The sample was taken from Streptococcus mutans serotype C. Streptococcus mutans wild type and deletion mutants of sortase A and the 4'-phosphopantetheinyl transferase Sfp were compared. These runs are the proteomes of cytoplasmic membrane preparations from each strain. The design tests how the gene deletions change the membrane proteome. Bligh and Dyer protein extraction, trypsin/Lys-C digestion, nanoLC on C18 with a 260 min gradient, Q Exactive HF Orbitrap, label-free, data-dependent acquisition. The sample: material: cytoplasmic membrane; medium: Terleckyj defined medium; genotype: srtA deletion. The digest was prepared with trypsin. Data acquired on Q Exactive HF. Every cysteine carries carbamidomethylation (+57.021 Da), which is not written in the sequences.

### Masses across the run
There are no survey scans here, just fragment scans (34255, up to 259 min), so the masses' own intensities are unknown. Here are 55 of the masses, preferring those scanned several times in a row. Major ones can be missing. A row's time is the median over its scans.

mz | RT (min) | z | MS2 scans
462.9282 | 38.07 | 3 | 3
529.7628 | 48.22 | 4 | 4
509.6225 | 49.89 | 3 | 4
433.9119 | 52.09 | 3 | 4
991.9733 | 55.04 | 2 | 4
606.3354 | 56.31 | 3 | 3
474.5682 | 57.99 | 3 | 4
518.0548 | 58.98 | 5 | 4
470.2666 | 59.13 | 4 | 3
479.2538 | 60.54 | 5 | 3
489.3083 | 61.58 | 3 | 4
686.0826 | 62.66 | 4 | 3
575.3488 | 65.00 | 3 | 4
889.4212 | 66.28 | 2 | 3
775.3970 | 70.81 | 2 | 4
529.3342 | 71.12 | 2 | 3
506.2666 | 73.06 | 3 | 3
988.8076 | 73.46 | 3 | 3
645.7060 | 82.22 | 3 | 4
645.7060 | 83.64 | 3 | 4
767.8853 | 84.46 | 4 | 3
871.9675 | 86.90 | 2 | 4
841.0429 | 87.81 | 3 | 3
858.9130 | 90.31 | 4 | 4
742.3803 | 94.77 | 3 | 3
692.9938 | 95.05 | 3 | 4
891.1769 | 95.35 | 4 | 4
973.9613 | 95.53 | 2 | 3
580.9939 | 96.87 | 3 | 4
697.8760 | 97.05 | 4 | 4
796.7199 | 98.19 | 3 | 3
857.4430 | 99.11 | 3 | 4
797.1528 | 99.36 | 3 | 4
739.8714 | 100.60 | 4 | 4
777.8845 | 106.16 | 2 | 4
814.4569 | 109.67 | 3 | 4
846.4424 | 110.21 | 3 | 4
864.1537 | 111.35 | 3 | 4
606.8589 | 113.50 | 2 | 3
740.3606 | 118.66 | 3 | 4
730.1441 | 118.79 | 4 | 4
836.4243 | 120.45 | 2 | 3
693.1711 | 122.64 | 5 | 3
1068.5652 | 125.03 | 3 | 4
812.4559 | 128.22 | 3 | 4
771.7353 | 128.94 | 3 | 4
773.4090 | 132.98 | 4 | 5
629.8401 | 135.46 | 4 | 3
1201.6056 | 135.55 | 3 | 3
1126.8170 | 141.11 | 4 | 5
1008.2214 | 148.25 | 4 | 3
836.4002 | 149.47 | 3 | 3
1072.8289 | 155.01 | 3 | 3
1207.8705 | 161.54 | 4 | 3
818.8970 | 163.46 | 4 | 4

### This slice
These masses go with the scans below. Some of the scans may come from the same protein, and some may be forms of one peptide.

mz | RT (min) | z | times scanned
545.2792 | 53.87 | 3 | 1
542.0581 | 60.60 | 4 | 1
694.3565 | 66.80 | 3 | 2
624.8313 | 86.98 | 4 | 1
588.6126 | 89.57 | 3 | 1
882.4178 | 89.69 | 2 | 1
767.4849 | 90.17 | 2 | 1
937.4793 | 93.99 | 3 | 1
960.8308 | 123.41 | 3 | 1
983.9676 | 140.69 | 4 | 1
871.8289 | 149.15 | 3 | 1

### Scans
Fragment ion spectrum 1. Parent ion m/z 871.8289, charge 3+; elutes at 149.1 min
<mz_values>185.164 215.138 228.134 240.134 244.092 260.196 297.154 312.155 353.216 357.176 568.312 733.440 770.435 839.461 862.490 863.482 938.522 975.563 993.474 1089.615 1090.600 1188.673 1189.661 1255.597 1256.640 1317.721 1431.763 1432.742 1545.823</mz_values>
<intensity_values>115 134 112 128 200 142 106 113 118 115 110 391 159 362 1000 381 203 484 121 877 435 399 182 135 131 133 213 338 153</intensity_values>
Peak identities:
* 260.196 = y2 +LK
* 733.440 = y7
* 862.490 = y8 +E
* 975.563 = y9 +I
* 1089.615 = y10 +N
* 1188.673 = y11 +V
* 1317.721 = y12 +E
* 1431.763 = y13 +N
* 770.435 = b8
* 297.154 = b3-H2O
* 568.312 = b6-H2O
* 839.461 = b9-H2O
* 938.522 = b10-H2O
* 215.138 = int TL
* 228.134 = int IN
* 244.092 = int NE
* 357.176 = int INE
Candidate sequences: {"VSQASLLASVIINEVNIESTATLLK": 0.90}
Protein: Trk system potassium uptake protein TrkA (IGS65_000925, A0AAX1K3D4)

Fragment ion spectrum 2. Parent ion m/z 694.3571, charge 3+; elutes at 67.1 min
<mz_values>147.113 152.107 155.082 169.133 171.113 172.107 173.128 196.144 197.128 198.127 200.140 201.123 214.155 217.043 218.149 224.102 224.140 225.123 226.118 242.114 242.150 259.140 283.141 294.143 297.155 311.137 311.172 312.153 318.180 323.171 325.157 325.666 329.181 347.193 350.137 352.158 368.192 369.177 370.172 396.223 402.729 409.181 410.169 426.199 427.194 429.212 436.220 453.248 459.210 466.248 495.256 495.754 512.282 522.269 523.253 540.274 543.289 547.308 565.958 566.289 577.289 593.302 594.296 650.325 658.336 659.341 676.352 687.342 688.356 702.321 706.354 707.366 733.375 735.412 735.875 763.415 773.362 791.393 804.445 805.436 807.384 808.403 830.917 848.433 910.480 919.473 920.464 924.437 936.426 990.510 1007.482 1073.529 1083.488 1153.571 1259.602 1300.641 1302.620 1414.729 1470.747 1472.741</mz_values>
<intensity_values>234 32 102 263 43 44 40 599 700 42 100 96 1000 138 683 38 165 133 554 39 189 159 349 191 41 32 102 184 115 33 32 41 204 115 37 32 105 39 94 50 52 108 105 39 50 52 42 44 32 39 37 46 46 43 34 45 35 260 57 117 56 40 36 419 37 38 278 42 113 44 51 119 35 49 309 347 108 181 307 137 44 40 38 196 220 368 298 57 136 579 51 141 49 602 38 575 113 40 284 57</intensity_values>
Peak identities:
* 147.113 = y1 +K
* 218.149 = y2 +A
* 347.193 = y3 +E
* 547.308 = y5 +SL
* 676.352 = y6 +E
* 804.445 = y7 +K
* 402.729 = y7^2
* 919.473 = y8 +D
* 990.510 = y9 +A
* 495.754 = y9^2
* 1153.571 = y10 +Y
* 577.289 = y10^2
* 1300.641 = y11 +F
* 707.366 = y12^2 +L
* 1470.747 = y13 +G
* 735.875 = y13^2
* 848.433 = y15^2 +PQ
* 920.464 = y17^2 +SG
* 242.150 = b2 +QI
* 329.181 = b3 +S
* 200.140 = y2-H2O
* 201.123 = y2-NH3
* 658.336 = y6-H2O
* 791.393 = y14-NH3^2
* 224.140 = b2-H2O
* 225.123 = b2-NH3
* 311.172 = b3-H2O
* 312.153 = b3-NH3
* 368.192 = b4-H2O
* 369.177 = b4-NH3
* 593.302 = b6-H2O
* 650.325 = b7-H2O
* 763.415 = b8-H2O
* 910.480 = b9-H2O
* 1259.602 = b12-H2O
* 214.155 = a2
* 688.356 = precursor-H2O^3
* 155.082 = int GP
* 171.113 = int GL
* 224.102 = int SGP-H2O
* 226.118 = int PQ
* 242.114 = int SGP
* 283.141 = int GPQ
* 311.137 = int FY
* 318.180 = int GLF
* 350.137 = int YAD
* 370.172 = int SGPQ
* 396.223 = int PQGL
* 459.210 = int ESLE
* 543.289 = int PQGLF
* 706.354 = int PQGLFY
Candidate sequences: {"QISGPQGLFYADKESLEAK": 0.99}
Protein: NADH oxidase (Q54453)

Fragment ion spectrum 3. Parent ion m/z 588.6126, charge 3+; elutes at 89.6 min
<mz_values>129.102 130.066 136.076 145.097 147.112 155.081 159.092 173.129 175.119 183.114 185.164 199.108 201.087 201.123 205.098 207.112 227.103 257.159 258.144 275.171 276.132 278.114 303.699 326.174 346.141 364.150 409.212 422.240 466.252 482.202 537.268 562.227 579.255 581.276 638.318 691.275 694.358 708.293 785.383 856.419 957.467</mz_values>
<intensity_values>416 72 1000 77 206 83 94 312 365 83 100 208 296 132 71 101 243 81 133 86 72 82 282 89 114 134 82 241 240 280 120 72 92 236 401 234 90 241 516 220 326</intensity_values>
Peak identities:
* 147.112 = y1 +K
* 275.171 = y2 +Q
* 422.240 = y3 +F
* 537.268 = y4 +D
* 638.318 = y5 +T
* 785.383 = y6 +F
* 856.419 = y7 +A
* 957.467 = y8 +T
* 205.098 = b2 +FG
* 482.202 = b4 +YN
* 579.255 = b5 +P
* 708.293 = b6 +E
* 129.102 = y1-H2O
* 257.159 = y2-H2O
* 258.144 = y2-NH3
* 562.227 = b5-NH3
* 691.275 = b6-NH3
* 173.129 = int VT-CO
* 183.114 = int VT-H2O
* 199.108 = int PE-CO
* 201.123 = int VT
* 227.103 = int PE
* 276.132 = int FQ
* 278.114 = int YN
* 346.141 = int FTD-H2O
* 364.150 = int FTD
* 136.076 = imm(Y)
Candidate sequences: {"FGYNPEVTAFTDFQK": 0.99}
Protein: NADH oxidase (Q54453)

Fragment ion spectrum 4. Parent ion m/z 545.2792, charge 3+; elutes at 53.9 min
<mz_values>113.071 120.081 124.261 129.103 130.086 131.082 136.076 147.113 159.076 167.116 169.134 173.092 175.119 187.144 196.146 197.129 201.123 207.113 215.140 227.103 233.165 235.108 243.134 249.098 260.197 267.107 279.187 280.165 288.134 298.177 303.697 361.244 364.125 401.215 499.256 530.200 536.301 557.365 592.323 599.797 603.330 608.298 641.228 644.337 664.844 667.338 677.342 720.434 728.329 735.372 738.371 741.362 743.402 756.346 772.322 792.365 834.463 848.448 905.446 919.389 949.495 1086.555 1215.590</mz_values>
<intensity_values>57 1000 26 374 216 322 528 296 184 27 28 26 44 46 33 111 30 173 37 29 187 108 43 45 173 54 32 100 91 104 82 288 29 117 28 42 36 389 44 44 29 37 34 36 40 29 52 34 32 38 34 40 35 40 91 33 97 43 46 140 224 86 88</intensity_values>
Peak identities:
* 147.113 = y1 +K
* 260.197 = y2 +L
* 361.244 = y3 +T
* 557.365 = y5 +PV
* 279.187 = y5^2
* 720.434 = y6 +Y
* 834.463 = y7 +N
* 949.495 = y8 +D
* 1086.555 = y9 +H
* 1215.590 = y10 +E
* 608.298 = y10^2
* 664.844 = y11^2 +I
* 738.371 = y12^2 +F
* 159.076 = b2 +AS
* 129.103 = y1-H2O
* 130.086 = y1-NH3
* 599.797 = y10-NH3^2
* 288.134 = b3-H2O
* 401.215 = b4-H2O
* 131.082 = a2
* 169.134 = int PV-CO
* 187.144 = int TL-CO
* 197.129 = int PV
* 201.123 = int VT
* 207.113 = int SF-CO
* 215.140 = int TL
* 235.108 = int SF
* 243.134 = int IE
* 249.098 = int EH-H2O
* 267.107 = int EH
* 280.165 = int PVT-H2O
* 298.177 = int PVT
* 530.200 = int HDNY
* 120.081 = imm(F)
* 136.076 = imm(Y)
Candidate sequences: {"ASFIEHDNYPVTLK": 0.99}
Protein: NADH oxidase (Q54453)

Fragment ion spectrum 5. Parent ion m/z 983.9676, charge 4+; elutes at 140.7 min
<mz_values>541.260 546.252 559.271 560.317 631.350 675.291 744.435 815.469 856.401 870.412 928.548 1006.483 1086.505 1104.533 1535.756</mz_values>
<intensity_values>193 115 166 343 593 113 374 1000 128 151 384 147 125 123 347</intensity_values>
Peak identities:
* 560.317 = y5
* 631.350 = y6 +A
* 744.435 = y7 +L
* 815.469 = y8 +A
* 928.548 = y9 +I
* 1535.756 = y14
* 559.271 = b5
* 870.412 = b8 +PDV
* 1104.533 = b10 +YA
* 541.260 = b5-H2O
* 1086.505 = b10-H2O
* 546.252 = int PDVYA
Candidate sequences: {"QETSIPDVYAIGDCATVYDN[Deamidated]AINDTNYIALASNALR": 0.40, "QETSIPDVYAIGDCATVYDNAINDTNYIALASNALR selected as M+1": 0.25, "QETSIPDVYAIGDCATVYDNAIN[Deamidated]DTNYIALASNALR": 0.10, "QETSIPDVYAIGDCATVYDNAINDTN[Deamidated]YIALASNALR": 0.10}
Protein: NADH oxidase (Q54453)

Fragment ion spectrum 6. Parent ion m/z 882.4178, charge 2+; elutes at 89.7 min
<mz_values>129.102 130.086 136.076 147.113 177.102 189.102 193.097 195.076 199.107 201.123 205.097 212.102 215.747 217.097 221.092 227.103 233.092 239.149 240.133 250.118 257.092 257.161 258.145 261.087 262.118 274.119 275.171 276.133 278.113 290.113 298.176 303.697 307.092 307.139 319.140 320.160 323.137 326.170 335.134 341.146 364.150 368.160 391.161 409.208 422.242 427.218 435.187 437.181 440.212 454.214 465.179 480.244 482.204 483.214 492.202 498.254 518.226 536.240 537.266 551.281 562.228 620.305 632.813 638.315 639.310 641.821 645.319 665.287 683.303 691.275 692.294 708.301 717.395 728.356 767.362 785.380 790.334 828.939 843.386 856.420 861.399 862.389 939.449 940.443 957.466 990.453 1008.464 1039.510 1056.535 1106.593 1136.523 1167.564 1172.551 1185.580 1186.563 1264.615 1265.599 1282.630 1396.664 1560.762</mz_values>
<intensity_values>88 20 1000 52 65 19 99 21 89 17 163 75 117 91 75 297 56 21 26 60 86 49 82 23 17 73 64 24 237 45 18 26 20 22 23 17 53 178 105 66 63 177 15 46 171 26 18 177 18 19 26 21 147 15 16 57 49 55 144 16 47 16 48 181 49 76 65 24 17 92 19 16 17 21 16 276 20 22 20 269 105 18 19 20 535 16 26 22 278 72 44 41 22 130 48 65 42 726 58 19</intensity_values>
The same neutral mass as scan 3, in a different charge state and at about the same time. The peaks in common include that scan's y1, y2, y3, y4, y5, y6, y7 and y8.
Peak identities:
* 147.113 = y1 +K
* 275.171 = y2 +Q
* 422.242 = y3 +F
* 537.266 = y4 +D
* 638.315 = y5 +T
* 785.380 = y6 +F
* 856.420 = y7 +A
* 957.466 = y8 +T
* 1056.535 = y9 +V
* 1185.580 = y10 +E
* 1282.630 = y11 +P
* 641.821 = y11^2
* 1396.664 = y12 +N
* 205.097 = b2 +FG
* 368.160 = b3 +Y
* 482.204 = b4 +N
* 708.301 = b6 +PE
* 129.102 = y1-H2O
* 130.086 = y1-NH3
* 257.161 = y2-H2O
* 258.145 = y2-NH3
* 620.305 = y5-H2O
* 939.449 = y8-H2O
* 940.443 = y8-NH3
* 1039.510 = y9-NH3
* 1167.564 = y10-H2O
* 1264.615 = y11-H2O
* 1265.599 = y11-NH3
* 632.813 = y11-H2O^2
* 465.179 = b4-NH3
* 562.228 = b5-NH3
* 691.275 = b6-NH3
* 790.334 = b7-NH3
* 177.102 = a2
* 193.097 = int GY-CO
* 199.107 = int PE-CO
* 201.123 = int VT
* 212.102 = int NP
* 221.092 = int GY
* 227.103 = int PE
* 250.118 = int YN-CO
* 276.133 = int FQ
* 278.113 = int YN
* 320.160 = int TAF
* 323.137 = int NPE-H2O
* 326.170 = int PEV
* 335.134 = int GYN
* 341.146 = int NPE
* 364.150 = int FTD
* 391.161 = int DFQ
* 427.218 = int PEVT
* 435.187 = int AFTD
* 440.212 = int NPEV
* 498.254 = int PEVTA
* 645.319 = int PEVTAF
* 136.076 = imm(Y)
Candidate sequences: {"FGYNPEVTAFTDFQK": 0.99}
Protein: NADH oxidase (Q54453)

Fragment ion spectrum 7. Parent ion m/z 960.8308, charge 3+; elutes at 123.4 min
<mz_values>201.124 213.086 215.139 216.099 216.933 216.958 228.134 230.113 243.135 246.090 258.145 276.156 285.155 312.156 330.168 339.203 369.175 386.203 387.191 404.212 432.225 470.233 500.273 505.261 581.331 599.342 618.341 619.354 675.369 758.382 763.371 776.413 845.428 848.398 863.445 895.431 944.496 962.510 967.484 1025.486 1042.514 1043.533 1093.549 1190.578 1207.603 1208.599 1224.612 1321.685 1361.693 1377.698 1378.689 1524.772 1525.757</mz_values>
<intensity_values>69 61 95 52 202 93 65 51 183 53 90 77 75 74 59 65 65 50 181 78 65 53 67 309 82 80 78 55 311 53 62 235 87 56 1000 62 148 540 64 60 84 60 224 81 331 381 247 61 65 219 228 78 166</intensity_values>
Peak identities:
* 276.156 = y2 +EK
* 404.212 = y3 +Q
* 505.261 = y4 +T
* 618.341 = y5 +L
* 675.369 = y6 +G
* 776.413 = y7 +T
* 863.445 = y8 +S
* 432.225 = y8^2
* 962.510 = y9 +V
* 1093.549 = y10 +M
* 1207.603 = y11 +N
* 1377.698 = y13 +GL
* 1524.772 = y14 +F
* 243.135 = b2 +LE
* 330.168 = b3 +S
* 500.273 = b5 +LG
* 599.342 = b6 +V
* 1042.514 = b11
* 258.145 = y2-H2O
* 386.203 = y3-H2O
* 387.191 = y3-NH3
* 845.428 = y8-H2O
* 944.496 = y9-H2O
* 1190.578 = y11-NH3
* 312.156 = b3-H2O
* 581.331 = b6-H2O
* 967.484 = b10-H2O
* 1025.486 = b11-NH3
* 1224.612 = b13-H2O
* 215.139 = a2
* 201.124 = int SL
* 228.134 = int VQ
* 230.113 = int TQ
* 246.090 = int NM
* 285.155 = int GVQ
* 1208.599 = y11+i
Candidate sequences: {"LESLGVQGSNGISIFGLNMVSTGLTQEK selected as M+1": 0.65, "LESLGVQGSNGISIFGLN[Deamidated]MVSTGLTQEK": 0.20}
Protein: NADH oxidase (Q54453)

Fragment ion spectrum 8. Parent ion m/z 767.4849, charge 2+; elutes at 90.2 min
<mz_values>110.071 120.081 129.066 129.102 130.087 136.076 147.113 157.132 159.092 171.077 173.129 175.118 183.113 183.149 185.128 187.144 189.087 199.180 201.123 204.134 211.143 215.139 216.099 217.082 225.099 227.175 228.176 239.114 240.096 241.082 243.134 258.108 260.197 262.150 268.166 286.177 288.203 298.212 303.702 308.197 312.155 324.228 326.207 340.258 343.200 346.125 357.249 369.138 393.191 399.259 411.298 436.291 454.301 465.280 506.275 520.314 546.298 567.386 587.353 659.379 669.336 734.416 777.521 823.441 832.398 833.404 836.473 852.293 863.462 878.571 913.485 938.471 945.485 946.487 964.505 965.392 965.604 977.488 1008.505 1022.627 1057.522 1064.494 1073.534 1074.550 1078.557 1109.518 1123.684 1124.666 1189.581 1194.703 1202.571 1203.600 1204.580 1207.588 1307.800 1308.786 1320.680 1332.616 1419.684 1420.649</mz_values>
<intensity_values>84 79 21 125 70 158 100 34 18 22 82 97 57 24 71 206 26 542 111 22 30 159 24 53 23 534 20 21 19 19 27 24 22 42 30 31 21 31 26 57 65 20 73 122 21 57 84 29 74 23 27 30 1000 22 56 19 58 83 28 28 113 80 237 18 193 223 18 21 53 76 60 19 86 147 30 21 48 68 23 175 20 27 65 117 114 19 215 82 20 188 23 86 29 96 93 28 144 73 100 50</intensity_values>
Peak identities:
* 147.113 = y1 +K
* 260.197 = y2 +I
* 357.249 = y3 +P
* 454.301 = y4 +P
* 567.386 = y5 +L
* 777.521 = y7 +PI
* 878.571 = y8 +T
* 965.604 = y9 +S
* 1022.627 = y10 +G
* 1123.684 = y11 +T
* 1194.703 = y12 +A
* 1307.800 = y13 +L
* 227.175 = b2 +LI
* 340.258 = b3 +L
* 411.298 = b4 +A
* 129.102 = y1-H2O
* 130.087 = y1-NH3
* 436.291 = y4-H2O
* 199.180 = a2
* 157.132 = int LA-CO
* 171.077 = int ST-H2O
* 183.149 = int PI-CO
* 185.128 = int LA
* 189.087 = int ST
* 211.143 = int PI
* 268.166 = int LAT-H2O
* 286.177 = int LAT
* 298.212 = int ILA
* 308.197 = int LPP
* 324.228 = int PIL
* 343.200 = int LATG
* 399.259 = int ILAT
Candidate sequences: {"LILATGSTPILPPIK": 0.99}
Protein: NADH oxidase (Q54453)
Another precursor seems to contribute: TILENTEFGLELR (2+, m/z 767.91): y1 175.118, b2 215.139, y2 288.203, y5 587.353, y6 734.416, y7 863.462, y8 964.505, y9 1078.557, y10 1207.588, y11 1320.680

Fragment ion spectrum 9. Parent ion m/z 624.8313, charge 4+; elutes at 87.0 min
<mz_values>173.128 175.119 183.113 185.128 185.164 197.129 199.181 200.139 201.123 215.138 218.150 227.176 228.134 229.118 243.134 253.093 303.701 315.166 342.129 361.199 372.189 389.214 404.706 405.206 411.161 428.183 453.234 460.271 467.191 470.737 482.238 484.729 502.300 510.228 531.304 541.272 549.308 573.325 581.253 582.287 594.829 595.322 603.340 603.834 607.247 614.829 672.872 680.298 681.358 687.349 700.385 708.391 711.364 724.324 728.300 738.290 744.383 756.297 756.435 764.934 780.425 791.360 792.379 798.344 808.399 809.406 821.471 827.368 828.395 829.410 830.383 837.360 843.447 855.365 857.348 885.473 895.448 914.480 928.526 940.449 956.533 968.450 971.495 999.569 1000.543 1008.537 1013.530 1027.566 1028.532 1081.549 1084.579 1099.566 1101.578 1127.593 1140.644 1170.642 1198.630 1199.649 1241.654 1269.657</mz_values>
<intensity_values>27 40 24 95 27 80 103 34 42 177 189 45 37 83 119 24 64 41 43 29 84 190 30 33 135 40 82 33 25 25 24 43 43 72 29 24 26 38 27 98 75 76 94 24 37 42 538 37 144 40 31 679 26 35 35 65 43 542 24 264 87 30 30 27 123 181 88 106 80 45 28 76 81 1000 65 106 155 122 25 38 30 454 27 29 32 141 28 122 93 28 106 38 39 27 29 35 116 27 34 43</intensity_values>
Peak identities:
* 218.150 = y2 +AK
* 389.214 = y4 +GN
* 502.300 = y5 +L
* 885.473 = y9
* 594.829 = y11^2 +FR
* 672.872 = y13^2 +VG
* 708.391 = y14^2 +A
* 764.934 = y15^2 +L
* 821.471 = y16^2 +I
* 411.161 = b4
* 510.228 = b5 +V
* 756.297 = b7 +DM
* 855.365 = b8 +V
* 428.183 = b8^2
* 968.450 = b9 +I
* 484.729 = b9^2
* 1081.549 = b10 +L
* 541.272 = b10^2
* 200.139 = y2-H2O
* 201.123 = y2-NH3
* 315.166 = y3-NH3
* 372.189 = y4-NH3
* 1170.642 = y11-H2O
* 614.829 = y12-NH3^2
* 607.247 = b6-H2O
* 738.290 = b7-H2O
* 837.360 = b8-H2O
* 482.238 = a5
* 728.300 = a7
* 827.368 = a8
* 940.449 = a9
* 185.128 = int LA
* 199.181 = int IL-CO
* 227.176 = int IL
* 228.134 = int AVG
* 253.093 = int HD
* 361.199 = int GFR
* 467.191 = int HDVD
Candidate sequences: {"ASHDVDMVILAVGFRPNTALGNAK": 0.99}
Protein: NADH oxidase (Q54453)

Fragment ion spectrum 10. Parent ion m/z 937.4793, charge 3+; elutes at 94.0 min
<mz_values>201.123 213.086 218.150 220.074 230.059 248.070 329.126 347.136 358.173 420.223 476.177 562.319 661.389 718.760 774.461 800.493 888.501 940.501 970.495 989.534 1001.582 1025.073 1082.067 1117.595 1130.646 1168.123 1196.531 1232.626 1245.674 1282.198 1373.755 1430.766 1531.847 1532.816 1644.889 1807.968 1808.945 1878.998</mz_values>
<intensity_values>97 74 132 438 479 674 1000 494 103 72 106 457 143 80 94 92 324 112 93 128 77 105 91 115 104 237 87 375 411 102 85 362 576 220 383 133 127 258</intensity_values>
Peak identities:
* 218.150 = y2 +AK
* 562.319 = y6
* 661.389 = y7 +V
* 774.461 = y8 +L
* 888.501 = y9 +N
* 1001.582 = y10 +I
* 1130.646 = y11 +E
* 1245.674 = y12 +D
* 1373.755 = y13 +K
* 1430.766 = y14 +G
* 1531.847 = y15 +T
* 1644.889 = y16 +L
* 1807.968 = y17 +Y
* 1878.998 = y18 +A
* 989.534 = y19^2 +V
* 1025.073 = y20^2 +A
* 1082.067 = y21^2 +N
* 1117.595 = y22^2 +A
* 1168.123 = y23^2 +T
* 1232.626 = y24^2 +E
* 1282.198 = y25^2 +V
* 248.070 = b2 +CS
* 347.136 = b3 +V
* 476.177 = b4 +E
* 201.123 = y2-NH3
* 230.059 = b2-H2O
* 329.126 = b3-H2O
* 220.074 = a2
Candidate sequences: {"CSVETANAVAYLTGKDEINLVGSTVAK": 0.99}
Protein: Trk system potassium uptake protein TrkA (IGS65_000925, A0AAX1K3D4)

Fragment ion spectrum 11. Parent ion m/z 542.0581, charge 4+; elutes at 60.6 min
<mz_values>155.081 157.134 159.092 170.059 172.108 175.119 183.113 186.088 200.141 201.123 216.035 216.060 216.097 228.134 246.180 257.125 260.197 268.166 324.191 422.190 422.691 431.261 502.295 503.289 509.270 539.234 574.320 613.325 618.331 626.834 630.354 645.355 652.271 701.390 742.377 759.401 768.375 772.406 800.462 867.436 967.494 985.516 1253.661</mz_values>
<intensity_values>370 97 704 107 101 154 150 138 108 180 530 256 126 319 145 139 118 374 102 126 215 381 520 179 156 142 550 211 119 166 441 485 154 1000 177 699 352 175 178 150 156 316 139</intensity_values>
Peak identities:
* 246.180 = y2 +VK
* 431.261 = y4 +GQ
* 502.295 = y5 +A
* 630.354 = y6 +Q
* 701.390 = y7 +A
* 800.462 = y8 +V
* 985.516 = b8
* 626.834 = b11^2 +PGL
* 613.325 = y6-NH3
* 768.375 = b6-NH3
* 967.494 = b8-H2O
* 618.331 = b11-NH3^2
* 257.125 = int QAG
* 268.166 = int PGL
Candidate sequences: {"EKYHVQTVPGLLVAQAGQVK": 0.90}
Protein: Conjugal transfer protein TraF (traF, A0AAX1K2F8)

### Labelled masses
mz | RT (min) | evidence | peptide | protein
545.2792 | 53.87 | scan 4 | ASFIEHDNYPVTLK | NADH oxidase (Q54453)
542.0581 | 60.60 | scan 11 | EKYHVQTVPGLLVAQAGQVK | traF
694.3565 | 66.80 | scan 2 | QISGPQGLFYADKESLEAK | NADH oxidase (Q54453)
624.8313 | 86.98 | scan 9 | ASHDVDMVILAVGFRPNTALGNAK | NADH oxidase (Q54453)
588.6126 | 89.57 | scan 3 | FGYNPEVTAFTDFQK | NADH oxidase (Q54453)
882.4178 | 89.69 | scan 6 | FGYNPEVTAFTDFQK | NADH oxidase (Q54453)
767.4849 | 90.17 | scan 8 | LILATGSTPILPPIK | NADH oxidase (Q54453)
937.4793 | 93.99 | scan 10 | CSVETANAVAYLTGKDEINLVGSTVAK | Trk system potassium uptake protein TrkA (A0AAX1K3D4)
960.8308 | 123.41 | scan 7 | LESLGVQGSNGISIFGLNMVSTGLTQEK selected as M+1 (uncertain) | NADH oxidase (Q54453)
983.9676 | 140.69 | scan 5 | QETSIPDVYAIGDCATVYDN[Deamidated]AINDTNYIALASNALR (uncertain) | NADH oxidase (Q54453)
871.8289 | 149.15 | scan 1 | VSQASLLASVIINEVNIESTATLLK | Trk system potassium uptake protein TrkA (A0AAX1K3D4)

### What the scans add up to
- Scans 1 and 10: 2 peptides of Trk system potassium uptake protein TrkA (IGS65_000925, A0AAX1K3D4). These scans cover residues 62-88 and 119-143 of its 219 residues.
- Scans 2, 3, 4, 5, 6, 7, 8 and 9: 7 peptides of NADH oxidase (Q54453). These scans cover residues 53-71, 107-121, 244-267, 282-317, 331-358 and 362-390 of its 457 residues.